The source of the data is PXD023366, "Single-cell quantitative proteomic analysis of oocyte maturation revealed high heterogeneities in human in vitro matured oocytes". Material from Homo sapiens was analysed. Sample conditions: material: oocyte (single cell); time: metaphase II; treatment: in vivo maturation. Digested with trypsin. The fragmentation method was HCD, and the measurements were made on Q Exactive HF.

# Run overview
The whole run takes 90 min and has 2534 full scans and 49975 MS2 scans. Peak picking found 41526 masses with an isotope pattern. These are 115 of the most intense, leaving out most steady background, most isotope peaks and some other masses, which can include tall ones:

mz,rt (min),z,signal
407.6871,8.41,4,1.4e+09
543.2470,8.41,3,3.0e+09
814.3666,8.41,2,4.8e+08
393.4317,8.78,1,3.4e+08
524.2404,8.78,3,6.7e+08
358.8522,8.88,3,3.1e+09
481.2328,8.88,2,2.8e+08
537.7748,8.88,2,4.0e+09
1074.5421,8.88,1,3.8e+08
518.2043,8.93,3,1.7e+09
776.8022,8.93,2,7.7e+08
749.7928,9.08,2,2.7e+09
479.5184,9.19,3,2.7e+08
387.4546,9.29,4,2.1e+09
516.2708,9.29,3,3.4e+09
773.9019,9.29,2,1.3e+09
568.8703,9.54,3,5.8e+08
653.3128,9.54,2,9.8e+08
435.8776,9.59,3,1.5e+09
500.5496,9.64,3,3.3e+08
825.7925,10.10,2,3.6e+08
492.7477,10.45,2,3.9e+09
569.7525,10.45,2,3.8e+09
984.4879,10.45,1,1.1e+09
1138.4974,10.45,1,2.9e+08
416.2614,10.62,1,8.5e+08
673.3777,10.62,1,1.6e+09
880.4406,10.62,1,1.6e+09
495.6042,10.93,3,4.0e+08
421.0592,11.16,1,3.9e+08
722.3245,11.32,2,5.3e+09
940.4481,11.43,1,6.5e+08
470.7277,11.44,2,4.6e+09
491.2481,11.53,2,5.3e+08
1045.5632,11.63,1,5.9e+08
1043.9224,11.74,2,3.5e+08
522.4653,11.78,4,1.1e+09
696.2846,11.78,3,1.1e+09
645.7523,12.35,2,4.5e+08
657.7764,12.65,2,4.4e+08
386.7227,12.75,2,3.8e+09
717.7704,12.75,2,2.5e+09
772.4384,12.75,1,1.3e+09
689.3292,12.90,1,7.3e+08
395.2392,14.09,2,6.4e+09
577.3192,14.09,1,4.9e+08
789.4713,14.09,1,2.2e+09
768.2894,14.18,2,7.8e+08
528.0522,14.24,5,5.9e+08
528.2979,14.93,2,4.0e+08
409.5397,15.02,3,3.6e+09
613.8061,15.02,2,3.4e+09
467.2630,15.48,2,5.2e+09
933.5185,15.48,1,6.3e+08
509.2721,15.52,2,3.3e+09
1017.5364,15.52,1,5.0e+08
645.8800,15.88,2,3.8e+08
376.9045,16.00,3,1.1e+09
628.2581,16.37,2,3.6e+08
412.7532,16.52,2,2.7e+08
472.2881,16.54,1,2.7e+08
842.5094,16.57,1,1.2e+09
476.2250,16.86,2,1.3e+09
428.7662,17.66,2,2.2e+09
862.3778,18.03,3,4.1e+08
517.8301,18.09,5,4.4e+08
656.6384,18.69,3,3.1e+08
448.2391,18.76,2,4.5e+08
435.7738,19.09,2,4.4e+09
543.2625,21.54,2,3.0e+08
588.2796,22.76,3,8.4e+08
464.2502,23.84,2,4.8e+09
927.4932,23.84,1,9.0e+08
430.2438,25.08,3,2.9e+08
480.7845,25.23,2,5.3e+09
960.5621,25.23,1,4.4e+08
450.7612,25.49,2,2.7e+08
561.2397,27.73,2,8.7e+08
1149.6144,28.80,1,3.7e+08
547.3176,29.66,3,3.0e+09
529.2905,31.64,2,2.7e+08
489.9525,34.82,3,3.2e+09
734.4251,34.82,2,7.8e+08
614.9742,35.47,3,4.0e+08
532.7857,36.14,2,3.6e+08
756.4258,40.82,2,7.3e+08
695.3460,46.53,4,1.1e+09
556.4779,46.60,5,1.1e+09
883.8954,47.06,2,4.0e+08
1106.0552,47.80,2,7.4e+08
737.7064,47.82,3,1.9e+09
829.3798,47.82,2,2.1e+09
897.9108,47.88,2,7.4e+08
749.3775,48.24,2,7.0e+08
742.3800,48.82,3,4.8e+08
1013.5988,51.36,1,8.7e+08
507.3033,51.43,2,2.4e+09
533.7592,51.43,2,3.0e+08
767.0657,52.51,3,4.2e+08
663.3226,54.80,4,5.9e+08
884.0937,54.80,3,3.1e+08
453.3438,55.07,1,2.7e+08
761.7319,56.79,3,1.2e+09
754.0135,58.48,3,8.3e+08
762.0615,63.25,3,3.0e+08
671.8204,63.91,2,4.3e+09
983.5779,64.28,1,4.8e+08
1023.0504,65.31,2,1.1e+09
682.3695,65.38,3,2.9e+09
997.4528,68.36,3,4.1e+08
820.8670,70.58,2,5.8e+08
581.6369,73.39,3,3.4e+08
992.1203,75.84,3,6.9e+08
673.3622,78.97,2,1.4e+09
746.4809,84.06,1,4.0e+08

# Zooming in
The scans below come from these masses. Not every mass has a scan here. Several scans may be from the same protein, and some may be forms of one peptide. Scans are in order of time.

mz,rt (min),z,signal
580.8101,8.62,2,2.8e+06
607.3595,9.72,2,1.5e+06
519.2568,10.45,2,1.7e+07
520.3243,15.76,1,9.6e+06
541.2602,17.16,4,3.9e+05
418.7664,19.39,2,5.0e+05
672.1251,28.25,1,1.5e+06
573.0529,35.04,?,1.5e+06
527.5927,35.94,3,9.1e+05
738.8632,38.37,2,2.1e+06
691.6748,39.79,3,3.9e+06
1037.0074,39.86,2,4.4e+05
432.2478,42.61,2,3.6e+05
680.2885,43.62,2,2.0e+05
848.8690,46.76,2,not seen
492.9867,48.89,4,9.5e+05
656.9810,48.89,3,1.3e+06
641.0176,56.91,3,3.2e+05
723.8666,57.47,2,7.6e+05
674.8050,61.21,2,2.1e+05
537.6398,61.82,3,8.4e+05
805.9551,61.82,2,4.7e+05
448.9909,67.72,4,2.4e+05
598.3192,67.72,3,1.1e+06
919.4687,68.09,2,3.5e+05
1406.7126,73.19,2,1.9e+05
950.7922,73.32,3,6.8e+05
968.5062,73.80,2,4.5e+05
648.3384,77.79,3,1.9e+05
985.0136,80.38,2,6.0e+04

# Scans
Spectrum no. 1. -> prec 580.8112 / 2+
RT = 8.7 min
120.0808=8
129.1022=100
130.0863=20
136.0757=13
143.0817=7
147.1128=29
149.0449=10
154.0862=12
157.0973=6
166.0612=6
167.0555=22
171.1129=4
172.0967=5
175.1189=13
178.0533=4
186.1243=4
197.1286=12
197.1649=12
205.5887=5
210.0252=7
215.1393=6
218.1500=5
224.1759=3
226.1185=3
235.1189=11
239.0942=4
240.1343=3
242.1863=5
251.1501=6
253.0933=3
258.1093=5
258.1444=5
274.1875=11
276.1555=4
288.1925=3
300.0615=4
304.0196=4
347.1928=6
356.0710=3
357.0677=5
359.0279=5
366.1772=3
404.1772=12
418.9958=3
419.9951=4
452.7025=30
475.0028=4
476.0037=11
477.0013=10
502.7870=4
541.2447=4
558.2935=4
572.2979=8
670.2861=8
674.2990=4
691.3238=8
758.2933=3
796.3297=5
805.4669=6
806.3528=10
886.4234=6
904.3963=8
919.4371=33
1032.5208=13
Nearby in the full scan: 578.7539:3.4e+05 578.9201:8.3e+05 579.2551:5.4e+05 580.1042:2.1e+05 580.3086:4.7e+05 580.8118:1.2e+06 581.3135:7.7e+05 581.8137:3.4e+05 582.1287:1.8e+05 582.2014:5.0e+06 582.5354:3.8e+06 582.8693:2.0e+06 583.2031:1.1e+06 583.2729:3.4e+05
Top candidate: KILDQSEAEK
Chance of being right: 99%
Close rivals: n/a
Protein: Major vault protein (MVP, Q14764)
Interpreted peaks: {"129.1022": "y(1)-H2O", "130.0863": "y(1)-NH3", "147.1128": "y(1)", "224.1759": "b(2)-H2O", "242.1863": "b(2)", "258.1444": "y(2)-H2O", "276.1555": "y(2)", "347.1928": "y(3)", "572.2979": "prec-NH3++", "674.2990": "y(6)-NH3", "691.3238": "y(6)", "806.3528": "y(7)", "919.4371": "y(8)", "1032.5208": "y(9)"}

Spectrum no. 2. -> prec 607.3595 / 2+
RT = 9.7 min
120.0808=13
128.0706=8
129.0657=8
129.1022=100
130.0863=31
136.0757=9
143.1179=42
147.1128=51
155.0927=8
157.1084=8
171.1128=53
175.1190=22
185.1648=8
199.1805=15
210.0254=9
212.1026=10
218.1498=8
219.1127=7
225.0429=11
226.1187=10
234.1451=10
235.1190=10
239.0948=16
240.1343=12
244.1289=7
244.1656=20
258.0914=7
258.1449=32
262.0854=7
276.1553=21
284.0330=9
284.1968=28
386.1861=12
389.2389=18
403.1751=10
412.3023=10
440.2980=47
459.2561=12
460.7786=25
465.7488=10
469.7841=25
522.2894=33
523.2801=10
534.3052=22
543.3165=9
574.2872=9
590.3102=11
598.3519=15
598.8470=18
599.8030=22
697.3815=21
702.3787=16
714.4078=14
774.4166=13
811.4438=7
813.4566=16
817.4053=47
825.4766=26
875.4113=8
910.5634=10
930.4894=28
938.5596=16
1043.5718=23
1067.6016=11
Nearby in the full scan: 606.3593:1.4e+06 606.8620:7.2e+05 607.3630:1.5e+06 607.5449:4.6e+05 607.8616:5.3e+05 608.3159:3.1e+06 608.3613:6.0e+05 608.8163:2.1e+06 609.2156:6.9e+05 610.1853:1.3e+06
Top candidate: RLAVPC[Carbamidomethyl]KLEK
Chance of being right: 99%
Close rivals: n/a
Protein: Transducin-like enhancer protein 6 (TLE6, Q9H808)
Interpreted peaks: {"129.1022": "y(1)-H2O", "130.0863": "y(1)-NH3", "147.1128": "y(1)", "258.1449": "y(2)-H2O", "276.1553": "y(2)", "284.1968": "int(LAV)", "386.1861": "int(PC[Carbamidomethyl]K)", "389.2389": "y(3)", "412.3023": "a(4)", "440.2980": "b(4)", "460.7786": "b(8)-H2O++", "469.7841": "b(8)++", "534.3052": "b(9)++", "598.3519": "prec-H2O++", "598.8470": "prec-NH3++", "697.3815": "b(6)", "774.4166": "y(6)", "825.4766": "b(7)", "910.5634": "a(8)", "938.5596": "b(8)", "1067.6016": "b(9)"}

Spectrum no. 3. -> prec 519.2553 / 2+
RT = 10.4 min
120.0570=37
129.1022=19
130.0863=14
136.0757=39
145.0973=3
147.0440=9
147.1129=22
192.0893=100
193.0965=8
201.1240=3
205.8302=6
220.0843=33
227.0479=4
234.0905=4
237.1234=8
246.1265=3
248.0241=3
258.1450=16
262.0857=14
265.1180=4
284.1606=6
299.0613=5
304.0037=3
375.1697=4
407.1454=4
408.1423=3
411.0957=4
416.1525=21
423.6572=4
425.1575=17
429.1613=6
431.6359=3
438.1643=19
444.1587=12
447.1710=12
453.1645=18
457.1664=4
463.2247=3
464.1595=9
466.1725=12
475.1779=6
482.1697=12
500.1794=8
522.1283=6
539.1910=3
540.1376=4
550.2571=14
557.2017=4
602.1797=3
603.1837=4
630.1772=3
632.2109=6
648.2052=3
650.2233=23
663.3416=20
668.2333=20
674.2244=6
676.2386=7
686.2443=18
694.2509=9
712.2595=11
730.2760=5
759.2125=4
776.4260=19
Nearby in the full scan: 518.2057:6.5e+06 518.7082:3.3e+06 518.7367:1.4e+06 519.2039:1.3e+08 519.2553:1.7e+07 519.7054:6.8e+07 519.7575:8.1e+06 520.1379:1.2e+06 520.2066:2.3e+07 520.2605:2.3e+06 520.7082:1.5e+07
Top candidate: TC[Carbamidomethyl]LLSSNSR
Chance of being right: 90%
Close rivals: n/a
Protein: Transducin-like enhancer protein 6 (TLE6, Q9H808)
Interpreted peaks: {"234.0905": "a(2)", "262.0857": "b(2)", "375.1697": "b(3)", "463.2247": "y(4)", "550.2571": "y(5)", "663.3416": "y(6)", "776.4260": "y(7)"}

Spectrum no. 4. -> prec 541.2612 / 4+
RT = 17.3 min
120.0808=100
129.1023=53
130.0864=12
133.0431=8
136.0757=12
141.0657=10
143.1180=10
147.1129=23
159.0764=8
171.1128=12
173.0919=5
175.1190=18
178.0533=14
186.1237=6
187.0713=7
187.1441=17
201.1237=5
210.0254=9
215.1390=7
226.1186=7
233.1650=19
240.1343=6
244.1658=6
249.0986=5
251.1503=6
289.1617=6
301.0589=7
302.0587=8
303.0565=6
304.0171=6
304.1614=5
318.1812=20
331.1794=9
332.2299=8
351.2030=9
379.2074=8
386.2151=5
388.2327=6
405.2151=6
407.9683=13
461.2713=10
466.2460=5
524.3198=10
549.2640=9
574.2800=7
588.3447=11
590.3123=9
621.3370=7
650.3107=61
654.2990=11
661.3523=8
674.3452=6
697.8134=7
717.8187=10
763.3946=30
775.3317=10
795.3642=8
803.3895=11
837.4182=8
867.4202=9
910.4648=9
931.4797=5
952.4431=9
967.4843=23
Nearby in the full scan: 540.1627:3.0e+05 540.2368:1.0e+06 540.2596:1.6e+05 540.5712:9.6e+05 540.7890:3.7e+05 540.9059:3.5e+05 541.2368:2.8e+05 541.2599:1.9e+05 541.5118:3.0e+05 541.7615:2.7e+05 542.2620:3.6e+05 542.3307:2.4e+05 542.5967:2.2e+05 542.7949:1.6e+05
Top candidate: IQHLEFSC[Carbamidomethyl]SEKEQEIER
Chance of being right: 99%
Close rivals: n/a
Protein: Voltage-gated hydrogen channel 1 (HVCN1, Q96D96)
Interpreted peaks: {"120.0808": "Imm-F", "133.0431": "Imm-C(cam)", "175.1190": "y(1)", "304.1614": "y(2)", "379.2074": "b(3)", "466.2460": "y(7)++", "574.2800": "y(9)++", "621.3370": "b(5)", "654.2990": "y(10)++", "674.3452": "y(5)", "697.8134": "y(11)++", "803.3895": "y(6)", "837.4182": "b(7)-H2O", "931.4797": "y(7)"}

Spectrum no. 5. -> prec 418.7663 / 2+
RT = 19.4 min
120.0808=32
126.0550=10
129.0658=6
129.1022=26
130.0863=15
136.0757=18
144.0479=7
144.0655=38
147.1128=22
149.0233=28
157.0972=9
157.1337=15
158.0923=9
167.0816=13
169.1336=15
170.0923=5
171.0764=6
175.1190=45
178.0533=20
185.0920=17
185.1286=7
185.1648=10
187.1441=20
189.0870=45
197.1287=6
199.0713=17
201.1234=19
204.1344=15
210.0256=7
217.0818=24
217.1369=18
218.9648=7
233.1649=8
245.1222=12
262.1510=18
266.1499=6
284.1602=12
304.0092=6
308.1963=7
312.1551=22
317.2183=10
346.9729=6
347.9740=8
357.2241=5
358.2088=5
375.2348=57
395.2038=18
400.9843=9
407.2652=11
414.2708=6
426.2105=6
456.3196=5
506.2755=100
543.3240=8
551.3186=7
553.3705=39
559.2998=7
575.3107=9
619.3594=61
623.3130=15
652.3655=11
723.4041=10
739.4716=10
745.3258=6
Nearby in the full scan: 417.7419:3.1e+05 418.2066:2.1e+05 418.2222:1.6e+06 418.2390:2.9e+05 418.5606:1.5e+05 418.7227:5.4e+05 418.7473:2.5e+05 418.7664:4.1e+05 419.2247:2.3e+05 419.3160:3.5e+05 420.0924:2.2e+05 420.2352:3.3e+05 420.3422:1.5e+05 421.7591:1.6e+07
Top candidate: PSVPPLVK
Chance of being right: 75%
Close rivals: something unlisted, 25%
Protein: Nucleoporin NDC1 (NDC1, Q9BTX1), if the peptide is right
Interpreted peaks: {"129.1022": "y(1)-H2O", "130.0863": "y(1)-NH3", "147.1128": "y(1)", "157.0972": "a(2)", "167.0816": "b(2)-H2O", "185.0920": "b(2)", "266.1499": "b(3)-H2O", "284.1602": "b(3)", "456.3196": "y(4)", "553.3705": "y(5)", "739.4716": "y(7)"}

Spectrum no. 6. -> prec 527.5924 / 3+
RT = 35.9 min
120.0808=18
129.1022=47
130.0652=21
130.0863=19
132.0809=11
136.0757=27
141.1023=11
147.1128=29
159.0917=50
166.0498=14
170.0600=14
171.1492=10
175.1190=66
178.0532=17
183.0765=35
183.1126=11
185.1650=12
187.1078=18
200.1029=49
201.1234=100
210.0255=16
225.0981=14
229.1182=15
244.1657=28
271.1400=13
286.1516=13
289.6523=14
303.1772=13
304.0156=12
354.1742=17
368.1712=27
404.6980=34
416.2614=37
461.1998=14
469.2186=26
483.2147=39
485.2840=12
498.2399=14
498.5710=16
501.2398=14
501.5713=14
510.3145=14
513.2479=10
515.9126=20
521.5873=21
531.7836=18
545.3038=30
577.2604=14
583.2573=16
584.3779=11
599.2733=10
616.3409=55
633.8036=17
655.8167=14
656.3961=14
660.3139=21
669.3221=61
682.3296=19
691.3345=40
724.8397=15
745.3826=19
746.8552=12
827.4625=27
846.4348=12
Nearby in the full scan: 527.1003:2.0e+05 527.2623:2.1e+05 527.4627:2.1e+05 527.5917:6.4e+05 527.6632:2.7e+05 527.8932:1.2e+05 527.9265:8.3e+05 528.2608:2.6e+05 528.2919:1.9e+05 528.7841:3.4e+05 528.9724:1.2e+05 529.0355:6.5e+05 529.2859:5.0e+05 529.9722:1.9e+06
Top candidate: AQALAIETEAELQR with a calcium ion in place of two protons (+37.947 Da); the site is not settled
Chance of being right: 90%
Close rivals: n/a
Protein: Major vault protein (MVP, Q14764)
Interpreted peaks: {"175.1190": "y(1)", "183.0765": "b(2)-NH3", "200.1029": "b(2)", "271.1400": "b(3)", "286.1516": "y(2)-NH3", "303.1772": "y(2)", "416.2614": "y(3)", "521.5873": "prec-H2O+++", "545.3038": "y(4)", "599.2733": "y(10)++", "616.3409": "y(5)", "655.8167": "y(11)++", "682.3296": "y(12)-H2O++", "691.3345": "y(12)++", "745.3826": "y(6)", "746.8552": "y(13)-NH3++", "846.4348": "y(7)"}

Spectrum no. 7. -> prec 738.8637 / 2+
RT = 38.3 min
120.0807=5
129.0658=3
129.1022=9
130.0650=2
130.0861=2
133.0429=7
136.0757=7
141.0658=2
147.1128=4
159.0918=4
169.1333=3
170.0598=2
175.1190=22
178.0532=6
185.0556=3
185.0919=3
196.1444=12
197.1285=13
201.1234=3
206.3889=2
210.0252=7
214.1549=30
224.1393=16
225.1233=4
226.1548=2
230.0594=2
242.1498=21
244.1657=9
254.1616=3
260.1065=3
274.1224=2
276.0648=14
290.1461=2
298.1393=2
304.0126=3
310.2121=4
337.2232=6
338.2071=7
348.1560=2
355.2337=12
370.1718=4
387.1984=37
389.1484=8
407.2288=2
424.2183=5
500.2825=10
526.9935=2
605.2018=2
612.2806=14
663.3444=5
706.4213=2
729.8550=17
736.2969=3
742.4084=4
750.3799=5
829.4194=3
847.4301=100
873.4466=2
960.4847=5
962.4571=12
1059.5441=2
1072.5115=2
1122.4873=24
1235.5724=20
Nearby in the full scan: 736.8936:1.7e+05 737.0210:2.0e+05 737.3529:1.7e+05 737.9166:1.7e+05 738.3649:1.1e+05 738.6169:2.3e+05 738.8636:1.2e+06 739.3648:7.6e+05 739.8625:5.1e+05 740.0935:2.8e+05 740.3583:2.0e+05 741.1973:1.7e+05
Top candidate: QLIC[Carbamidomethyl]DPSYIPDR
Chance of being right: 99%
Close rivals: n/a
Protein: Rab GDP dissociation inhibitor alpha (GDI1, P31150)
Interpreted peaks: {"133.0429": "Imm-C(cam)", "136.0757": "Imm-Y", "175.1190": "y(1)", "185.0919": "int(PS)", "214.1549": "a(2)", "224.1393": "b(2)-H2O", "225.1233": "b(2)-NH3", "242.1498": "b(2)", "274.1224": "int(IC[Carbamidomethyl])", "276.0648": "int(C[Carbamidomethyl]D)", "290.1461": "y(2)", "337.2232": "b(3)-H2O", "338.2071": "b(3)-NH3", "348.1560": "int(PSY)", "355.2337": "b(3)", "370.1718": "y(3)-NH3", "387.1984": "y(3)", "389.1484": "int(IC[Carbamidomethyl]D)", "424.2183": "y(7)++", "500.2825": "y(4)", "612.2806": "b(5)-H2O", "663.3444": "y(5)", "729.8550": "prec-H2O++", "750.3799": "y(6)", "829.4194": "y(7)-H2O", "847.4301": "y(7)", "962.4571": "y(8)", "1072.5115": "b(9)-H2O", "1122.4873": "y(9)", "1235.5724": "y(10)"}

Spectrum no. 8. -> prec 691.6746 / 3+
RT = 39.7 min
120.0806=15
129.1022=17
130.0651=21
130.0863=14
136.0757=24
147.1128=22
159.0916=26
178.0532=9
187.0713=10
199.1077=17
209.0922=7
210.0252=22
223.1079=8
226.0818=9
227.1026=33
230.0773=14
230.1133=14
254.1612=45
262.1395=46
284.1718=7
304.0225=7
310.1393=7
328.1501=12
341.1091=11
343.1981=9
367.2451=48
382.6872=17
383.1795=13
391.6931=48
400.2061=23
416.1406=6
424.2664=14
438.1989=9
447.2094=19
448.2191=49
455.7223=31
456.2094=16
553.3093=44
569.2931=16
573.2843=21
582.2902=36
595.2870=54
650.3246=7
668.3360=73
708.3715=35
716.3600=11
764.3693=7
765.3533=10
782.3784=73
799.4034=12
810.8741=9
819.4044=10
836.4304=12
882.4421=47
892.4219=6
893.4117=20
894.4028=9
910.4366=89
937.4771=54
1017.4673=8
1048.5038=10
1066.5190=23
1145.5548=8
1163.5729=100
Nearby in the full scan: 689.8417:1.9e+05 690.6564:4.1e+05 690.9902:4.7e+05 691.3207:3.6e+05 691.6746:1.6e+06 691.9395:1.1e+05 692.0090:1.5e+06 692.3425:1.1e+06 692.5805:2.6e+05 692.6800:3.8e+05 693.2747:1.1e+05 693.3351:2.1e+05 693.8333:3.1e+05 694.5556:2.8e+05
Top candidate: RPLGEDNQPETQLFWDK
Chance of being right: 99%
Close rivals: n/a
Protein: Transducin-like enhancer protein 6 (TLE6, Q9H808)
Interpreted peaks: {"120.0806": "Imm-F", "129.1022": "y(1)-H2O", "130.0863": "y(1)-NH3", "147.1128": "y(1)", "159.0916": "Imm-W", "187.0713": "int(GE)", "199.1077": "int(PE-CO)", "209.0922": "int(PE-H2O)", "227.1026": "int(PE)", "230.0773": "int(DN)", "230.1133": "int(TQ)", "254.1612": "b(2)", "262.1395": "y(2)", "310.1393": "int(PET-H2O)", "328.1501": "int(PET)", "343.1981": "int(TQL)", "367.2451": "b(3)", "382.6872": "b(7)-H2O++", "383.1795": "b(7)-NH3++", "391.6931": "b(7)++", "416.1406": "int(GEDN)", "424.2664": "b(4)", "447.2094": "b(8)-NH3++", "448.2191": "y(3)", "455.7223": "b(8)++", "456.2094": "int(QPET)", "553.3093": "b(5)", "569.2931": "int(PETQL)", "573.2843": "y(9)-H2O++", "582.2902": "y(9)++", "595.2870": "y(4)", "650.3246": "b(6)-H2O", "668.3360": "b(6)", "708.3715": "y(5)", "716.3600": "int(PETQLF)", "764.3693": "b(7)-H2O", "765.3533": "b(7)-NH3", "782.3784": "b(7)", "819.4044": "y(6)-NH3", "836.4304": "y(6)", "882.4421": "a(8)", "892.4219": "b(8)-H2O", "893.4117": "b(8)-NH3", "910.4366": "b(8)", "937.4771": "y(7)", "1048.5038": "y(8)-H2O", "1066.5190": "y(8)", "1145.5548": "y(9)-H2O", "1163.5729": "y(9)"}

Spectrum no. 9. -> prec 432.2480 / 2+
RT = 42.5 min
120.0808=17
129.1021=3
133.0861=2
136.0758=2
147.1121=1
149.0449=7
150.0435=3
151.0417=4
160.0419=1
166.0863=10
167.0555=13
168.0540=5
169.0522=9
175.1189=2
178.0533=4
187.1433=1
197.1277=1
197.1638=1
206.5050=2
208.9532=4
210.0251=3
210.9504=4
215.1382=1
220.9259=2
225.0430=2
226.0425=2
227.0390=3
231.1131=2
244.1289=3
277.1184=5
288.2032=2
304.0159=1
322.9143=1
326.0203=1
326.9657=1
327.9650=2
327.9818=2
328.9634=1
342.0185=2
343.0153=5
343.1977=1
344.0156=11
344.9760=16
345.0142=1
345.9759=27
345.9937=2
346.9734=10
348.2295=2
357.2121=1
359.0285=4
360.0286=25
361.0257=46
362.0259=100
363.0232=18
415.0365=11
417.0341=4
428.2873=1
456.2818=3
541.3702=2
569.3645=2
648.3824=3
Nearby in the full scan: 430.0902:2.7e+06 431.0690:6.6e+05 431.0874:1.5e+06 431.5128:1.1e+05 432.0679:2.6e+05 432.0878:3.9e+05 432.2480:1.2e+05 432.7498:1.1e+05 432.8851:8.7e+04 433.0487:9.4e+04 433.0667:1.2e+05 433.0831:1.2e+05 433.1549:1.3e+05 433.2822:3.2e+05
Top candidate: KDVLIEF
Chance of being right: 55%
Close rivals: something unlisted, 45%
Protein: Protein disulfide-isomerase A4 (PDIA4, P13667) (or a close relative), if the peptide is right
Interpreted peaks: {"120.0808": "Imm-F", "166.0863": "y(1)", "244.1289": "b(2)", "277.1184": "y(2)-H2O", "343.1977": "b(3)", "428.2873": "a(4)", "456.2818": "b(4)", "541.3702": "a(5)", "569.3645": "b(5)"}

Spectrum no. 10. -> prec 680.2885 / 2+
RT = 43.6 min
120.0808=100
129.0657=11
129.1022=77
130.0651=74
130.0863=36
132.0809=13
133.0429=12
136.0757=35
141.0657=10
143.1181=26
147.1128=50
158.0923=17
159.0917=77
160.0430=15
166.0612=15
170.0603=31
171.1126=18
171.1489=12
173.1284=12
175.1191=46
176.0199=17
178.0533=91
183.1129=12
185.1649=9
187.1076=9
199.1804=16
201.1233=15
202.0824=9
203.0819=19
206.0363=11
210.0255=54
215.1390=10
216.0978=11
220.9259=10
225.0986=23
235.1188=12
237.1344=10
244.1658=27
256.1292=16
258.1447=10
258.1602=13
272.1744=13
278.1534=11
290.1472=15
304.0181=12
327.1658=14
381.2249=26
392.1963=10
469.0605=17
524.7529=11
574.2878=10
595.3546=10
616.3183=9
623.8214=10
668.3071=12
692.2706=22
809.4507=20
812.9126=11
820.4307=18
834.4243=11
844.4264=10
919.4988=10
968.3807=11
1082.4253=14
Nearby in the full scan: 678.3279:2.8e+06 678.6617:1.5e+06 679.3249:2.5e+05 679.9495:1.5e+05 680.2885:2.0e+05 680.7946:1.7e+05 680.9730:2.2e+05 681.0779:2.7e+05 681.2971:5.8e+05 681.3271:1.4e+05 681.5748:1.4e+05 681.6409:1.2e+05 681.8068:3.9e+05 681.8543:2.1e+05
Top candidate: no confident match

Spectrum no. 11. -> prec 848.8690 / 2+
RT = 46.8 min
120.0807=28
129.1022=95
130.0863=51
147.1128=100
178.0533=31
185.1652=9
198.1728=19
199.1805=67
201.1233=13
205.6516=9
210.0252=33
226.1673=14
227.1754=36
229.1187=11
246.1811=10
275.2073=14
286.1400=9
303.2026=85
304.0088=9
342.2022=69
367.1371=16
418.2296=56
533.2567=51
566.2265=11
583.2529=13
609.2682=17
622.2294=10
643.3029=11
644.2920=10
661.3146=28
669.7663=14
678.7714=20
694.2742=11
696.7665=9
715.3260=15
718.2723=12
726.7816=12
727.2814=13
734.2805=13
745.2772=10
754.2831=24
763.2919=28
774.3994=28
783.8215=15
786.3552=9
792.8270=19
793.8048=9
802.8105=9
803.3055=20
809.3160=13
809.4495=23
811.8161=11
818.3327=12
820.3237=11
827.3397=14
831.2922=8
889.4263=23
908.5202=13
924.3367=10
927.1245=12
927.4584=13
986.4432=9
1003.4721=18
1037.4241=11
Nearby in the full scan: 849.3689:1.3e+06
Top candidate: ILDLGENDLQDDGVK, carrying an iron(III) ion in place of three protons (+52.911 Da) at an undetermined site
Chance of being right: 90%
Close rivals: n/a
Protein: NACHT, LRR and PYD domains-containing protein 13 (NLRP13, Q86W25)
Interpreted peaks: {"129.1022": "y(1)-H2O", "130.0863": "y(1)-NH3", "147.1128": "y(1)", "199.1805": "a(2)", "201.1233": "int(LD-CO)", "227.1754": "b(2)", "229.1187": "int(LD)", "246.1811": "y(2)", "286.1400": "int(DLG)", "303.2026": "y(3)", "342.2022": "b(3)", "418.2296": "y(4)", "533.2567": "y(5)", "643.3029": "y(6)-H2O", "644.2920": "y(6)-NH3", "661.3146": "y(6)", "726.7816": "y(13)-H2O++", "727.2814": "y(13)-H2O++ isotope", "774.3994": "y(7)", "889.4263": "y(8)", "986.4432": "y(9)-NH3", "1003.4721": "y(9)"}

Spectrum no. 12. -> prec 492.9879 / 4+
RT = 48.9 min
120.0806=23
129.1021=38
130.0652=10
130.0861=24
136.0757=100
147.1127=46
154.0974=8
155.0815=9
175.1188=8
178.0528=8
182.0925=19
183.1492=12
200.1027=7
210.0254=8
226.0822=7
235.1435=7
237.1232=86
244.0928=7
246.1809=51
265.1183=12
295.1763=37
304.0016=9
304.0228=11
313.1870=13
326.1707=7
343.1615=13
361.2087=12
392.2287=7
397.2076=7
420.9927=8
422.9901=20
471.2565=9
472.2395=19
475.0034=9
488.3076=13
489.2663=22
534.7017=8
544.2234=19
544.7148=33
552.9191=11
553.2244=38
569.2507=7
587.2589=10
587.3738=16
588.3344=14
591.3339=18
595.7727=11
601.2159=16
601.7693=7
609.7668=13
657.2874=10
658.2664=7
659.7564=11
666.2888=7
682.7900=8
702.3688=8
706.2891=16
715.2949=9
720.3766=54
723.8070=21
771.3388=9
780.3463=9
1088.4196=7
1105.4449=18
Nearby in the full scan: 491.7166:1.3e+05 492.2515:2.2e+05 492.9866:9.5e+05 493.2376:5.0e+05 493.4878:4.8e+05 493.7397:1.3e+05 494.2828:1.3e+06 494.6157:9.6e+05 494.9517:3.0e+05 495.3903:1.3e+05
Top candidate: QAIPLDENEGIYVQDVK, carrying a calcium ion in place of two protons (+37.947 Da) at an undetermined site
Chance of being right: 90%
Close rivals: n/a
Protein: Major vault protein (MVP, Q14764)
Interpreted peaks: {"129.1021": "y(1)-H2O", "130.0861": "y(1)-NH3", "136.0757": "Imm-Y", "147.1127": "y(1)", "182.0925": "b(2)-H2O", "200.1027": "b(2)", "226.0822": "int(EN-H2O)", "244.0928": "int(EN)", "246.1809": "y(2)", "295.1763": "b(3)-H2O", "313.1870": "b(3)", "326.1707": "int(PLD)", "343.1615": "int(VQD)", "361.2087": "y(3)", "392.2287": "b(4)-H2O", "471.2565": "y(4)-H2O", "472.2395": "y(4)-NH3", "489.2663": "y(4)", "588.3344": "y(5)", "601.7693": "y(10)++", "657.2874": "y(11)-H2O++", "666.2888": "y(11)++", "715.2949": "y(12)-NH3++", "723.8070": "y(12)++", "771.3388": "y(13)-H2O++", "780.3463": "y(13)++", "1088.4196": "b(10)-NH3", "1105.4449": "b(10)"}

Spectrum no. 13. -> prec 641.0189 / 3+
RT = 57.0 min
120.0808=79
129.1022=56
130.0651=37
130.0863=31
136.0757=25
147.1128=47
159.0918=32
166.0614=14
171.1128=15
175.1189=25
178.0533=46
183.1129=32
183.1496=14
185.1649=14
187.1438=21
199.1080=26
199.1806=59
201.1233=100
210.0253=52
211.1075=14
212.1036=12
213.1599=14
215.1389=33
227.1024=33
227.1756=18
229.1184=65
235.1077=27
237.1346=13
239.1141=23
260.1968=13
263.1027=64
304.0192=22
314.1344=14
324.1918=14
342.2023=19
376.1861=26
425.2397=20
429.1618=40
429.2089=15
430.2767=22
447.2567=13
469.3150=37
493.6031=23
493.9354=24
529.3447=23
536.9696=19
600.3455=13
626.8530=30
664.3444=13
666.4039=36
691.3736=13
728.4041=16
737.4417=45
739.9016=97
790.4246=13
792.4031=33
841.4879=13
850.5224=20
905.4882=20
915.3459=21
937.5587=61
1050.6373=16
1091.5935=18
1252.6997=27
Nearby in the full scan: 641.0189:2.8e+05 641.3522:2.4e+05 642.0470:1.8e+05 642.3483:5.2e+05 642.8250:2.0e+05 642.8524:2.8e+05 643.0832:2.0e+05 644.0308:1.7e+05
Top candidate: EVLTPESDISIAHVLAAR
Chance of being right: 99%
Close rivals: n/a
Protein: Protein FAM98C (FAM98C, Q17RN3)
Interpreted peaks: {"175.1189": "y(1)", "201.1233": "a(2)", "211.1075": "b(2)-H2O", "229.1184": "b(2)", "314.1344": "int(PES)", "324.1918": "b(3)-H2O", "342.2023": "b(3)", "425.2397": "b(4)-H2O", "429.1618": "int(PESD)", "430.2767": "y(4)", "529.3447": "y(5)", "626.8530": "y(12)++", "666.4039": "y(6)", "691.3736": "y(13)++", "737.4417": "y(7)", "739.9016": "y(14)++", "790.4246": "y(15)++", "850.5224": "y(8)", "937.5587": "y(9)", "1050.6373": "y(10)", "1252.6997": "y(12)"}

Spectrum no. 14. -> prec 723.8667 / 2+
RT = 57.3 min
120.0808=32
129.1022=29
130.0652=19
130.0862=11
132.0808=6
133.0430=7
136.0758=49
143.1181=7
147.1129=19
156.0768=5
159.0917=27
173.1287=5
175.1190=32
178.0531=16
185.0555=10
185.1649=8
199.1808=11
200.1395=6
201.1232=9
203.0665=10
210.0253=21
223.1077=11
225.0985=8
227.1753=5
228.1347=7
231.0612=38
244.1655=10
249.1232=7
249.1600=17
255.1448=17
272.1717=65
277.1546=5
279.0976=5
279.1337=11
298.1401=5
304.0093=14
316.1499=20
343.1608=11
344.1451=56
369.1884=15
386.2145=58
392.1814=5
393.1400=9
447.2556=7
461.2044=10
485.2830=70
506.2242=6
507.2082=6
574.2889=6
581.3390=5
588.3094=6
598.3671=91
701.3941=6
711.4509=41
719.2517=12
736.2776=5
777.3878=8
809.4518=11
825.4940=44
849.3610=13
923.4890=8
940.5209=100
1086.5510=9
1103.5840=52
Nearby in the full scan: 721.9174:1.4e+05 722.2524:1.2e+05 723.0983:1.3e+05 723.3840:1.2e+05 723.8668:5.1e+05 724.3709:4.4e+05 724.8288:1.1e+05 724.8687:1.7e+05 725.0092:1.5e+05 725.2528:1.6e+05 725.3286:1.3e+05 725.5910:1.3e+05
Top candidate: DDLYN[Deamidated]NLIVNPR
Chance of being right: 90%
Close rivals: DDLYNN[Deamidated]LIVNPR, 5%
The fragments leave the site open.
Protein: Arginase-2, mitochondrial (ARG2, P78540)
Interpreted peaks, taking the likeliest candidate: {"136.0758": "Imm-Y", "175.1190": "y(1)", "199.1808": "int(LI-CO)", "200.1395": "int(NL-CO)", "203.0665": "a(2)", "227.1753": "int(LI)", "228.1347": "int(NL)", "231.0612": "b(2)", "249.1600": "int(LY-CO)", "255.1448": "y(2)-NH3", "272.1717": "y(2)", "277.1546": "int(LY)", "279.0976": "int(YN[Deamidated])", "316.1499": "a(3)", "343.1608": "int(N[Deamidated]NL)", "344.1451": "b(3)", "369.1884": "y(3)-NH3", "386.2145": "y(3)", "392.1814": "int(DLY)", "393.1400": "int(YN[Deamidated]N)", "485.2830": "y(4)", "506.2242": "int(LYN[Deamidated]N)", "507.2082": "b(4)", "581.3390": "y(5)-NH3", "598.3671": "y(5)", "711.4509": "y(6)", "719.2517": "b(6)-NH3", "736.2776": "b(6)", "825.4940": "y(7)", "849.3610": "b(7)", "923.4890": "y(8)-NH3", "940.5209": "y(8)", "1086.5510": "y(9)-NH3", "1103.5840": "y(9)"}

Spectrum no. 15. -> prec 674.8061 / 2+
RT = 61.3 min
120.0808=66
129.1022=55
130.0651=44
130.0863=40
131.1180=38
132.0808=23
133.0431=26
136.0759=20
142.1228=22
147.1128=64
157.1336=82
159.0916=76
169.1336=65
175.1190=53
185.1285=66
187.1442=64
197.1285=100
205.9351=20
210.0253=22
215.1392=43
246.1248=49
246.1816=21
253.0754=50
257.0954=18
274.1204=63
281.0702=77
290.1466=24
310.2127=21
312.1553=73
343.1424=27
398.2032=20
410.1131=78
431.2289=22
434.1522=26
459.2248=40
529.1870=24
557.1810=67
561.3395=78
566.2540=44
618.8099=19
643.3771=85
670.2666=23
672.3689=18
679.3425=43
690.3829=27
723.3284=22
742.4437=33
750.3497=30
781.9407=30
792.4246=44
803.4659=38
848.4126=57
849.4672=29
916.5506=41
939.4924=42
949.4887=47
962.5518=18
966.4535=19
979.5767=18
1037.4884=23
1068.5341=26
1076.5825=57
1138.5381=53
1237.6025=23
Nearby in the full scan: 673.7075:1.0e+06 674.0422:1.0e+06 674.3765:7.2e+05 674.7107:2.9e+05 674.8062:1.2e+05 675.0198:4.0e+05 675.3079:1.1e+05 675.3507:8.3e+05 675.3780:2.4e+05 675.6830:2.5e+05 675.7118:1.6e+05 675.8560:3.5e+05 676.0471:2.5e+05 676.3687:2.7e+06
Top candidate: C[Pyro-carbamidomethyl]HEFLIFEDR
Chance of being right: 75%
Close rivals: something unlisted, 25%
Protein: Uridine 5'-monophosphate synthase (UMPS, P11172), if the peptide is right
Interpreted peaks: {"120.0808": "Imm-F", "175.1190": "y(1)", "253.0754": "a(2)", "281.0702": "b(2)", "290.1466": "y(2)", "410.1131": "b(3)", "529.1870": "a(4)", "557.1810": "b(4)", "566.2540": "y(4)", "670.2666": "b(5)", "679.3425": "y(5)", "792.4246": "y(6)", "939.4924": "y(7)", "1068.5341": "y(8)"}

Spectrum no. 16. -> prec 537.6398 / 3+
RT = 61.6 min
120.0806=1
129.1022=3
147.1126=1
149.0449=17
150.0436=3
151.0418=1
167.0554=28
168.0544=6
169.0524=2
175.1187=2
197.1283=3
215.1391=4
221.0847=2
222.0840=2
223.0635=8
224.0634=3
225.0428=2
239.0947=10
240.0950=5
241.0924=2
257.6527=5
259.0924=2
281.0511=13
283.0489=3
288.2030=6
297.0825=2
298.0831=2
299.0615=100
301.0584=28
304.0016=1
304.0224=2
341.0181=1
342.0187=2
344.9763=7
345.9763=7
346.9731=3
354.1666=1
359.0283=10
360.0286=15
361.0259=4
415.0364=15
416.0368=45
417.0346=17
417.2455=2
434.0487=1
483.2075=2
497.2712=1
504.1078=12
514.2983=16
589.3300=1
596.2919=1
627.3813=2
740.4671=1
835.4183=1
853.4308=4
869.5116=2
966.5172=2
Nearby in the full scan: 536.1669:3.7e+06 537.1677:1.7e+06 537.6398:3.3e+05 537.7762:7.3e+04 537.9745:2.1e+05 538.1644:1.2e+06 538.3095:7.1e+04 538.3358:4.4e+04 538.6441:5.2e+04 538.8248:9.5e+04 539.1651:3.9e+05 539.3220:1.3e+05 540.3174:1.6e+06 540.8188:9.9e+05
Top candidate: EIEELKELLPEIR
Chance of being right: 90%
Close rivals: n/a
Protein: Nuclear autoantigenic sperm protein (NASP, P49321)
Interpreted peaks: {"175.1187": "y(1)", "215.1391": "a(2)", "257.6527": "y(4)++", "288.2030": "y(2)", "354.1666": "b(3)-H2O", "417.2455": "y(3)", "483.2075": "b(4)-H2O", "497.2712": "y(4)-NH3", "514.2983": "y(4)", "596.2919": "b(5)-H2O", "627.3813": "y(5)", "740.4671": "y(6)", "853.4308": "b(7)-H2O", "869.5116": "y(7)", "966.5172": "b(8)-H2O"}

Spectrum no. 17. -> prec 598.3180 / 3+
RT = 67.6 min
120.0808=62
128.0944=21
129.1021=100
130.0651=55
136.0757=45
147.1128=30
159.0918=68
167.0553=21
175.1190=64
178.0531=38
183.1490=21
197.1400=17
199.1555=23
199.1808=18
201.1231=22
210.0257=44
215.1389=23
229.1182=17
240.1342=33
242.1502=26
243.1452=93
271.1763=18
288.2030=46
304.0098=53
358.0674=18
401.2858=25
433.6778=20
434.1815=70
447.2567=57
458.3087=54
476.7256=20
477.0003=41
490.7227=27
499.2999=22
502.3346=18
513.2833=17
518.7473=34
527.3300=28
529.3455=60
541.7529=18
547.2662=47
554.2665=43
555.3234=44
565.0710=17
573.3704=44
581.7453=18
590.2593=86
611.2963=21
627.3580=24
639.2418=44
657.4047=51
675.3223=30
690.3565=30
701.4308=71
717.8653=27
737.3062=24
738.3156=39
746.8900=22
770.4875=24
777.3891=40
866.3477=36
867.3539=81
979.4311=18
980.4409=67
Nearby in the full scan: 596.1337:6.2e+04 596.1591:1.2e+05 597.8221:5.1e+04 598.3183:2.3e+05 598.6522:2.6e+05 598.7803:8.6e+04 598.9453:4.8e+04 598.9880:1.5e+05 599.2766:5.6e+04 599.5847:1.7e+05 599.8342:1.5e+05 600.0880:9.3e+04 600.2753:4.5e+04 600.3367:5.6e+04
Top candidate: KEVEVVEIIQATIIR plus an iron(III) ion in place of three protons (+52.911 Da), site not determined
Chance of being right: 90%
Close rivals: n/a
Protein: Major vault protein (MVP, Q14764)
Interpreted peaks: {"175.1190": "y(1)", "240.1342": "b(2)-H2O", "271.1763": "y(2)-NH3", "288.2030": "y(2)", "401.2858": "y(3)", "433.6778": "b(7)++", "502.3346": "y(4)", "573.3704": "y(5)", "701.4308": "y(6)", "866.3477": "b(7)", "979.4311": "b(8)"}

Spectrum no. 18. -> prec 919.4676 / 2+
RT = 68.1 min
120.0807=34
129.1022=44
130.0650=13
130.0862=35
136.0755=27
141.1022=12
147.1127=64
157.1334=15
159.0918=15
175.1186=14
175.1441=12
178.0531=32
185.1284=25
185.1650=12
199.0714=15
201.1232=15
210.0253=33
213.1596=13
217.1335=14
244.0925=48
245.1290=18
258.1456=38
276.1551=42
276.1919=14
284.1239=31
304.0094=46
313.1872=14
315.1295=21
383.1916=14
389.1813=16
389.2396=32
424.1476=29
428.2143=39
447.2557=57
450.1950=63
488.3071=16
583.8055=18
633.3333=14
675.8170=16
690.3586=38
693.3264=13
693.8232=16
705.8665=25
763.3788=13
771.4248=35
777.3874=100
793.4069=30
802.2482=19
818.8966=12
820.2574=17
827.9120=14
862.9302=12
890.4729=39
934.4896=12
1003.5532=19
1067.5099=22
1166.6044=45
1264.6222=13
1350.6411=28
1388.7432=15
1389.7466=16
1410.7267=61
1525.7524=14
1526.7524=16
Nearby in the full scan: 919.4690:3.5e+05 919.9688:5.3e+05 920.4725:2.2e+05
Top candidate: not identified

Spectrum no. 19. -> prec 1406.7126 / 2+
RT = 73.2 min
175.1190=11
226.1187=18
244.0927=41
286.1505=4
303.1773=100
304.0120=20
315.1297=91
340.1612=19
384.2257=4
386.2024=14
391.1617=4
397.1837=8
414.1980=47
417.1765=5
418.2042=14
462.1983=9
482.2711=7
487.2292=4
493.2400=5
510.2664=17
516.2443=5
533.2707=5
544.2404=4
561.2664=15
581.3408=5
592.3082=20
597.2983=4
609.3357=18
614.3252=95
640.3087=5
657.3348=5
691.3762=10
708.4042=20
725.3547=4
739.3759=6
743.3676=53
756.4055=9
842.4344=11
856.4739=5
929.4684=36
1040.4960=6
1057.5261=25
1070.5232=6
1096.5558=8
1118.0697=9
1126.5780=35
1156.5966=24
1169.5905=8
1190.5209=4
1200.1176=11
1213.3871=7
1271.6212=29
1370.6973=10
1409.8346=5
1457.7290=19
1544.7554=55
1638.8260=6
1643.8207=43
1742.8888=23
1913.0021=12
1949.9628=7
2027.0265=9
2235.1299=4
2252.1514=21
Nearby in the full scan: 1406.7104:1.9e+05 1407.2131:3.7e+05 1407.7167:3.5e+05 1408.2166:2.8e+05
Top candidate: DQAVFPQNGLVVSSVDVQSVEPVDQR
Chance of being right: 99%
Close rivals: n/a
Protein: Major vault protein (MVP, Q14764)
Interpreted peaks: {"175.1190": "y(1)", "226.1187": "int(PQ)", "244.0927": "b(2)", "286.1505": "y(2)-NH3", "303.1773": "y(2)", "315.1297": "b(3)", "340.1612": "int(PQN)", "384.2257": "int(NGLV)", "386.2024": "a(4)", "397.1837": "int(PQNG)", "414.1980": "b(4)", "418.2042": "y(3)", "487.2292": "int(FPQN)", "510.2664": "int(PQNGL)", "533.2707": "a(5)", "544.2404": "b(5)-NH3", "561.2664": "b(5)", "597.2983": "y(5)-NH3", "609.3357": "int(PQNGLV)", "614.3252": "y(5)", "640.3087": "b(6)-H2O", "725.3547": "y(6)-H2O", "743.3676": "y(6)", "842.4344": "y(7)", "929.4684": "y(8)", "1040.4960": "y(9)-NH3", "1057.5261": "y(9)", "1070.5232": "b(10)", "1118.0697": "y(21)-NH3++", "1126.5780": "y(21)++", "1156.5966": "y(10)", "1169.5905": "b(11)", "1200.1176": "y(22)++", "1271.6212": "y(11)", "1370.6973": "y(12)", "1457.7290": "y(13)", "1544.7554": "y(14)", "1643.8207": "y(15)", "1742.8888": "y(16)", "1913.0021": "y(18)", "2027.0265": "y(19)", "2235.1299": "y(21)-NH3", "2252.1514": "y(21)"}

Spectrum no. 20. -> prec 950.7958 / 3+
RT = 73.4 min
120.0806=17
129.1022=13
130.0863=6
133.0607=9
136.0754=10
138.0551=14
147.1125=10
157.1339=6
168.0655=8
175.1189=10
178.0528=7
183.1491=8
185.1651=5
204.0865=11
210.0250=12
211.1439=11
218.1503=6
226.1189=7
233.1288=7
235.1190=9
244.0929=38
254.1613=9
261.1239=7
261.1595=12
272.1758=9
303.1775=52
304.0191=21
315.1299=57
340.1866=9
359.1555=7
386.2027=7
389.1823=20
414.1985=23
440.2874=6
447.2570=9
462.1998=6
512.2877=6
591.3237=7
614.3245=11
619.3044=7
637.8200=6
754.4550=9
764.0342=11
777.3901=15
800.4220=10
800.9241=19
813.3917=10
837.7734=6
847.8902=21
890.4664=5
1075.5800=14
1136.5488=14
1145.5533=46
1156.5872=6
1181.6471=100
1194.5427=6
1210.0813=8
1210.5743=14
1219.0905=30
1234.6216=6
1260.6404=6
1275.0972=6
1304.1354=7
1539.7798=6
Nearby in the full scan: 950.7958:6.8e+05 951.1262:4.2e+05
Top candidate: DQAVFPQNGLVVSSVDVQSVEPVDQR plus a potassium ion in place of a proton (+37.956 Da), site not determined
Chance of being right: 40%
Close rivals: something unlisted, 60%
Protein: Major vault protein (MVP, Q14764), if the peptide is right
Interpreted peaks: {"120.0806": "Imm-F", "175.1189": "y(1)", "244.0929": "b(2)", "303.1775": "y(2)", "315.1299": "b(3)", "386.2027": "a(4)", "414.1985": "b(4)", "614.3245": "y(5)", "1136.5488": "y(21)-H2O++", "1145.5533": "y(21)++", "1156.5872": "y(10)", "1210.0813": "y(22)-H2O++", "1210.5743": "y(22)-NH3++", "1219.0905": "y(22)++", "1304.1354": "y(24)++"}

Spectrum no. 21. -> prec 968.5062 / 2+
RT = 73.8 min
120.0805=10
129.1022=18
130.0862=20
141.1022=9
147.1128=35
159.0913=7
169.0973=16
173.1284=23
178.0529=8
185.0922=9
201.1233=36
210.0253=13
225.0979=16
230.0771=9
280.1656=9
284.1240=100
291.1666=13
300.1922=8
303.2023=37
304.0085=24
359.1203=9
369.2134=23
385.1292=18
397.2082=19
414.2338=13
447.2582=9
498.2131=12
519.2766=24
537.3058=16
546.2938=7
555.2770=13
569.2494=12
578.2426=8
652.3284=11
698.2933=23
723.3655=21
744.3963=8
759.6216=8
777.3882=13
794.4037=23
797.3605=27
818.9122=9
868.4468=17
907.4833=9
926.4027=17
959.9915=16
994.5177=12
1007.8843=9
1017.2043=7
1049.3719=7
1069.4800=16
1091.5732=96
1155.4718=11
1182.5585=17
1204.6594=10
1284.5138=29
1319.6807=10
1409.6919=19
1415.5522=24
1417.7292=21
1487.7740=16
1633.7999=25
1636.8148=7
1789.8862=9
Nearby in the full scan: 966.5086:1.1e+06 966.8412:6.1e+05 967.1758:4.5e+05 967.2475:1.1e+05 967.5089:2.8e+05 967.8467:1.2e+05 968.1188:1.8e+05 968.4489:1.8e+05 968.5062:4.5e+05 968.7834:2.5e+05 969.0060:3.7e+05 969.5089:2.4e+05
Top candidate: SLVNLNLLGNELDTDGVK with a sodium ion in place of a proton (+21.982 Da); the site is not settled
Chance of being right: 90%
Close rivals: n/a
Protein: NACHT, LRR and PYD domains-containing protein 13 (NLRP13, Q86W25)
Interpreted peaks: {"129.1022": "y(1)-H2O", "130.0862": "y(1)-NH3", "147.1128": "y(1)", "173.1284": "a(2)", "201.1233": "b(2)", "300.1922": "b(3)", "303.2023": "y(3)", "397.2082": "b(4)-NH3", "414.2338": "b(4)", "498.2131": "y(9)-NH3++", "519.2766": "y(5)", "818.9122": "y(15)++", "868.4468": "y(16)++", "959.9915": "prec-NH3++", "1069.4800": "y(10)", "1182.5585": "y(11)", "1409.6919": "y(13)", "1417.7292": "b(13)", "1633.7999": "b(15)", "1636.8148": "y(15)", "1789.8862": "b(17)"}

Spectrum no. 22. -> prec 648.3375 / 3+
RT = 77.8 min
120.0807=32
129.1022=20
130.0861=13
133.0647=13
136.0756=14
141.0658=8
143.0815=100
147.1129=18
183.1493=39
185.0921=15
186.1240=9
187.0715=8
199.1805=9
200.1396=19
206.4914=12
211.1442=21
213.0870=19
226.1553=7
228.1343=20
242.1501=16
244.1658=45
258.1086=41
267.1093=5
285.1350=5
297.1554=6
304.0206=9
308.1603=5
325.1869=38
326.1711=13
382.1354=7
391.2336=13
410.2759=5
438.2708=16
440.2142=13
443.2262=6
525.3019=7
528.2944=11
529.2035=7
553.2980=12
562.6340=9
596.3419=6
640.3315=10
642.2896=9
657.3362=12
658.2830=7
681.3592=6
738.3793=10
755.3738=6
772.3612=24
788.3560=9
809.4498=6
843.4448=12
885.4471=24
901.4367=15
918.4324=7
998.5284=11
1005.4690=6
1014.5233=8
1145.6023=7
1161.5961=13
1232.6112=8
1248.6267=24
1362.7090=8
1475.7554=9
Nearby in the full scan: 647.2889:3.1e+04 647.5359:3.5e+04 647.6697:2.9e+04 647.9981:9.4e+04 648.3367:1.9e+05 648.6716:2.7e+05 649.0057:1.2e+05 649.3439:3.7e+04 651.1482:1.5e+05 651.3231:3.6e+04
Top candidate: no peptide assigned

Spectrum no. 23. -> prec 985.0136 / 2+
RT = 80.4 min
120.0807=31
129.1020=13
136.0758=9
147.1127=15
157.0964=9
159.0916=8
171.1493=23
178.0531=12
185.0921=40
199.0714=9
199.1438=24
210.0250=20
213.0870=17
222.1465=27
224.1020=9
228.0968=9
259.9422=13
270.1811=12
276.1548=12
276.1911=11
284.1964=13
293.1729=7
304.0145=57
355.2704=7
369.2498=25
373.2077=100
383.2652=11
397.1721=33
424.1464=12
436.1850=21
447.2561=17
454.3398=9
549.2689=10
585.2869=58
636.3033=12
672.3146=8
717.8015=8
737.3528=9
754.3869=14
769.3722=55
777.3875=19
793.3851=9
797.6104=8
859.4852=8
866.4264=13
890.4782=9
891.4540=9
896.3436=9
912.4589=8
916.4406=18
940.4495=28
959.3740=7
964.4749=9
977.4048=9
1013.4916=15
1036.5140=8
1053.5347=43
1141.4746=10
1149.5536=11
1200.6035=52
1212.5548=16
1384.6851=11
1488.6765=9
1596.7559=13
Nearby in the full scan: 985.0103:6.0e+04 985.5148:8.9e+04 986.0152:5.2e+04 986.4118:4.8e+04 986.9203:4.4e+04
Top candidate: VVLGIFQTM[Oxidation]NLTSLC[Carbamidomethyl]EK
Chance of being right: 99%
Close rivals: n/a
Protein: NACHT, LRR and PYD domains-containing protein 13 (NLRP13, Q86W25)
Interpreted peaks: {"120.0807": "Imm-F", "129.1020": "y(1)-H2O", "147.1127": "y(1)", "171.1493": "a(2)", "199.1438": "b(2)", "276.1548": "y(2)", "369.2498": "b(4)", "436.1850": "y(3)", "549.2689": "y(4)", "636.3033": "y(5)", "737.3528": "y(6)", "964.4749": "y(8)", "1212.5548": "y(10)"}

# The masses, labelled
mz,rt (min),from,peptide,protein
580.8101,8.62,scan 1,KILDQSEAEK,MVP
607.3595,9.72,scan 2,RLAVPC[Carbamidomethyl]KLEK,TLE6
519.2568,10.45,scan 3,TC[Carbamidomethyl]LLSSNSR,TLE6
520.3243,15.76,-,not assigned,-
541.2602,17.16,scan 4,IQHLEFSC[Carbamidomethyl]SEKEQEIER,HVCN1
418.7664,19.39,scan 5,PSVPPLVK (uncertain),"NDC1, if the peptide is right"
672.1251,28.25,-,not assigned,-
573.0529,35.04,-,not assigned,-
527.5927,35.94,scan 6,AQALAIETEAELQR with a calcium ion in place of two protons (+37.947 Da); the site is not settled,MVP
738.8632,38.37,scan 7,QLIC[Carbamidomethyl]DPSYIPDR,GDI1
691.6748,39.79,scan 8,RPLGEDNQPETQLFWDK,TLE6
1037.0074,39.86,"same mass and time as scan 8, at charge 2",RPLGEDNQPETQLFWDK,TLE6
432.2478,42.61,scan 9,KDVLIEF (uncertain),"PDIA4 (or a close relative), if the peptide is right"
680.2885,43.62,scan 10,not assigned,-
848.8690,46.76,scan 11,"ILDLGENDLQDDGVK and an iron(III) ion in place of three protons (+52.911 Da), position not fixed by the fragments",NLRP13
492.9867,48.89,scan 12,"QAIPLDENEGIYVQDVK and a calcium ion in place of two protons (+37.947 Da), position not fixed by the fragments",MVP
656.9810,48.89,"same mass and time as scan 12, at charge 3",QAIPLDENEGIYVQDVK with a calcium ion in place of two protons (+37.947 Da); the site is not settled,MVP
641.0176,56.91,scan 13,EVLTPESDISIAHVLAAR,FAM98C
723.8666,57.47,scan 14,DDLYN[Deamidated]NLIVNPR (site uncertain),ARG2
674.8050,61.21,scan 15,C[Pyro-carbamidomethyl]HEFLIFEDR (uncertain),"UMPS, if the peptide is right"
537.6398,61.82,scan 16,EIEELKELLPEIR,NASP
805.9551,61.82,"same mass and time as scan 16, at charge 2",EIEELKELLPEIR,NASP
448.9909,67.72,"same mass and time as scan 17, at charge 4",KEVEVVEIIQATIIR + an iron(III) ion in place of three protons (+52.911 Da) (site open),MVP
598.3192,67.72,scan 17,KEVEVVEIIQATIIR + an iron(III) ion in place of three protons (+52.911 Da) (site open),MVP
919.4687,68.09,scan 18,not assigned,-
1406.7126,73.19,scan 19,DQAVFPQNGLVVSSVDVQSVEPVDQR,MVP
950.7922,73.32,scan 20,DQAVFPQNGLVVSSVDVQSVEPVDQR with a potassium ion in place of a proton (+37.956 Da) (unlocalised) (only a guess),"MVP, if the peptide is right"
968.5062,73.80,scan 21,"SLVNLNLLGNELDTDGVK, carrying a sodium ion in place of a proton (+21.982 Da) at an undetermined site",NLRP13
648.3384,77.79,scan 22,not assigned,-
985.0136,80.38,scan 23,VVLGIFQTM[Oxidation]NLTSLC[Carbamidomethyl]EK,NLRP13

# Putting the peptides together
- Scans 1, 6, 12, 17 and 19: 5 peptides of Major vault protein (MVP, Q14764). These scans cover residues 155-169, 378-394, 624-649, 692-701 and 748-761 of its 893 residues. Scan 20 may belong here too.
- Scans 2, 3 and 8: 3 peptides of Transducin-like enhancer protein 6 (TLE6, Q9H808). These scans cover residues 134-150, 270-279 and 339-347 of its 572 residues.
- Scans 11, 21 and 23: 3 peptides of NACHT, LRR and PYD domains-containing protein 13 (NLRP13, Q86W25). These scans cover residues 84-100, 956-970 and 1009-1026 of its 1043 residues.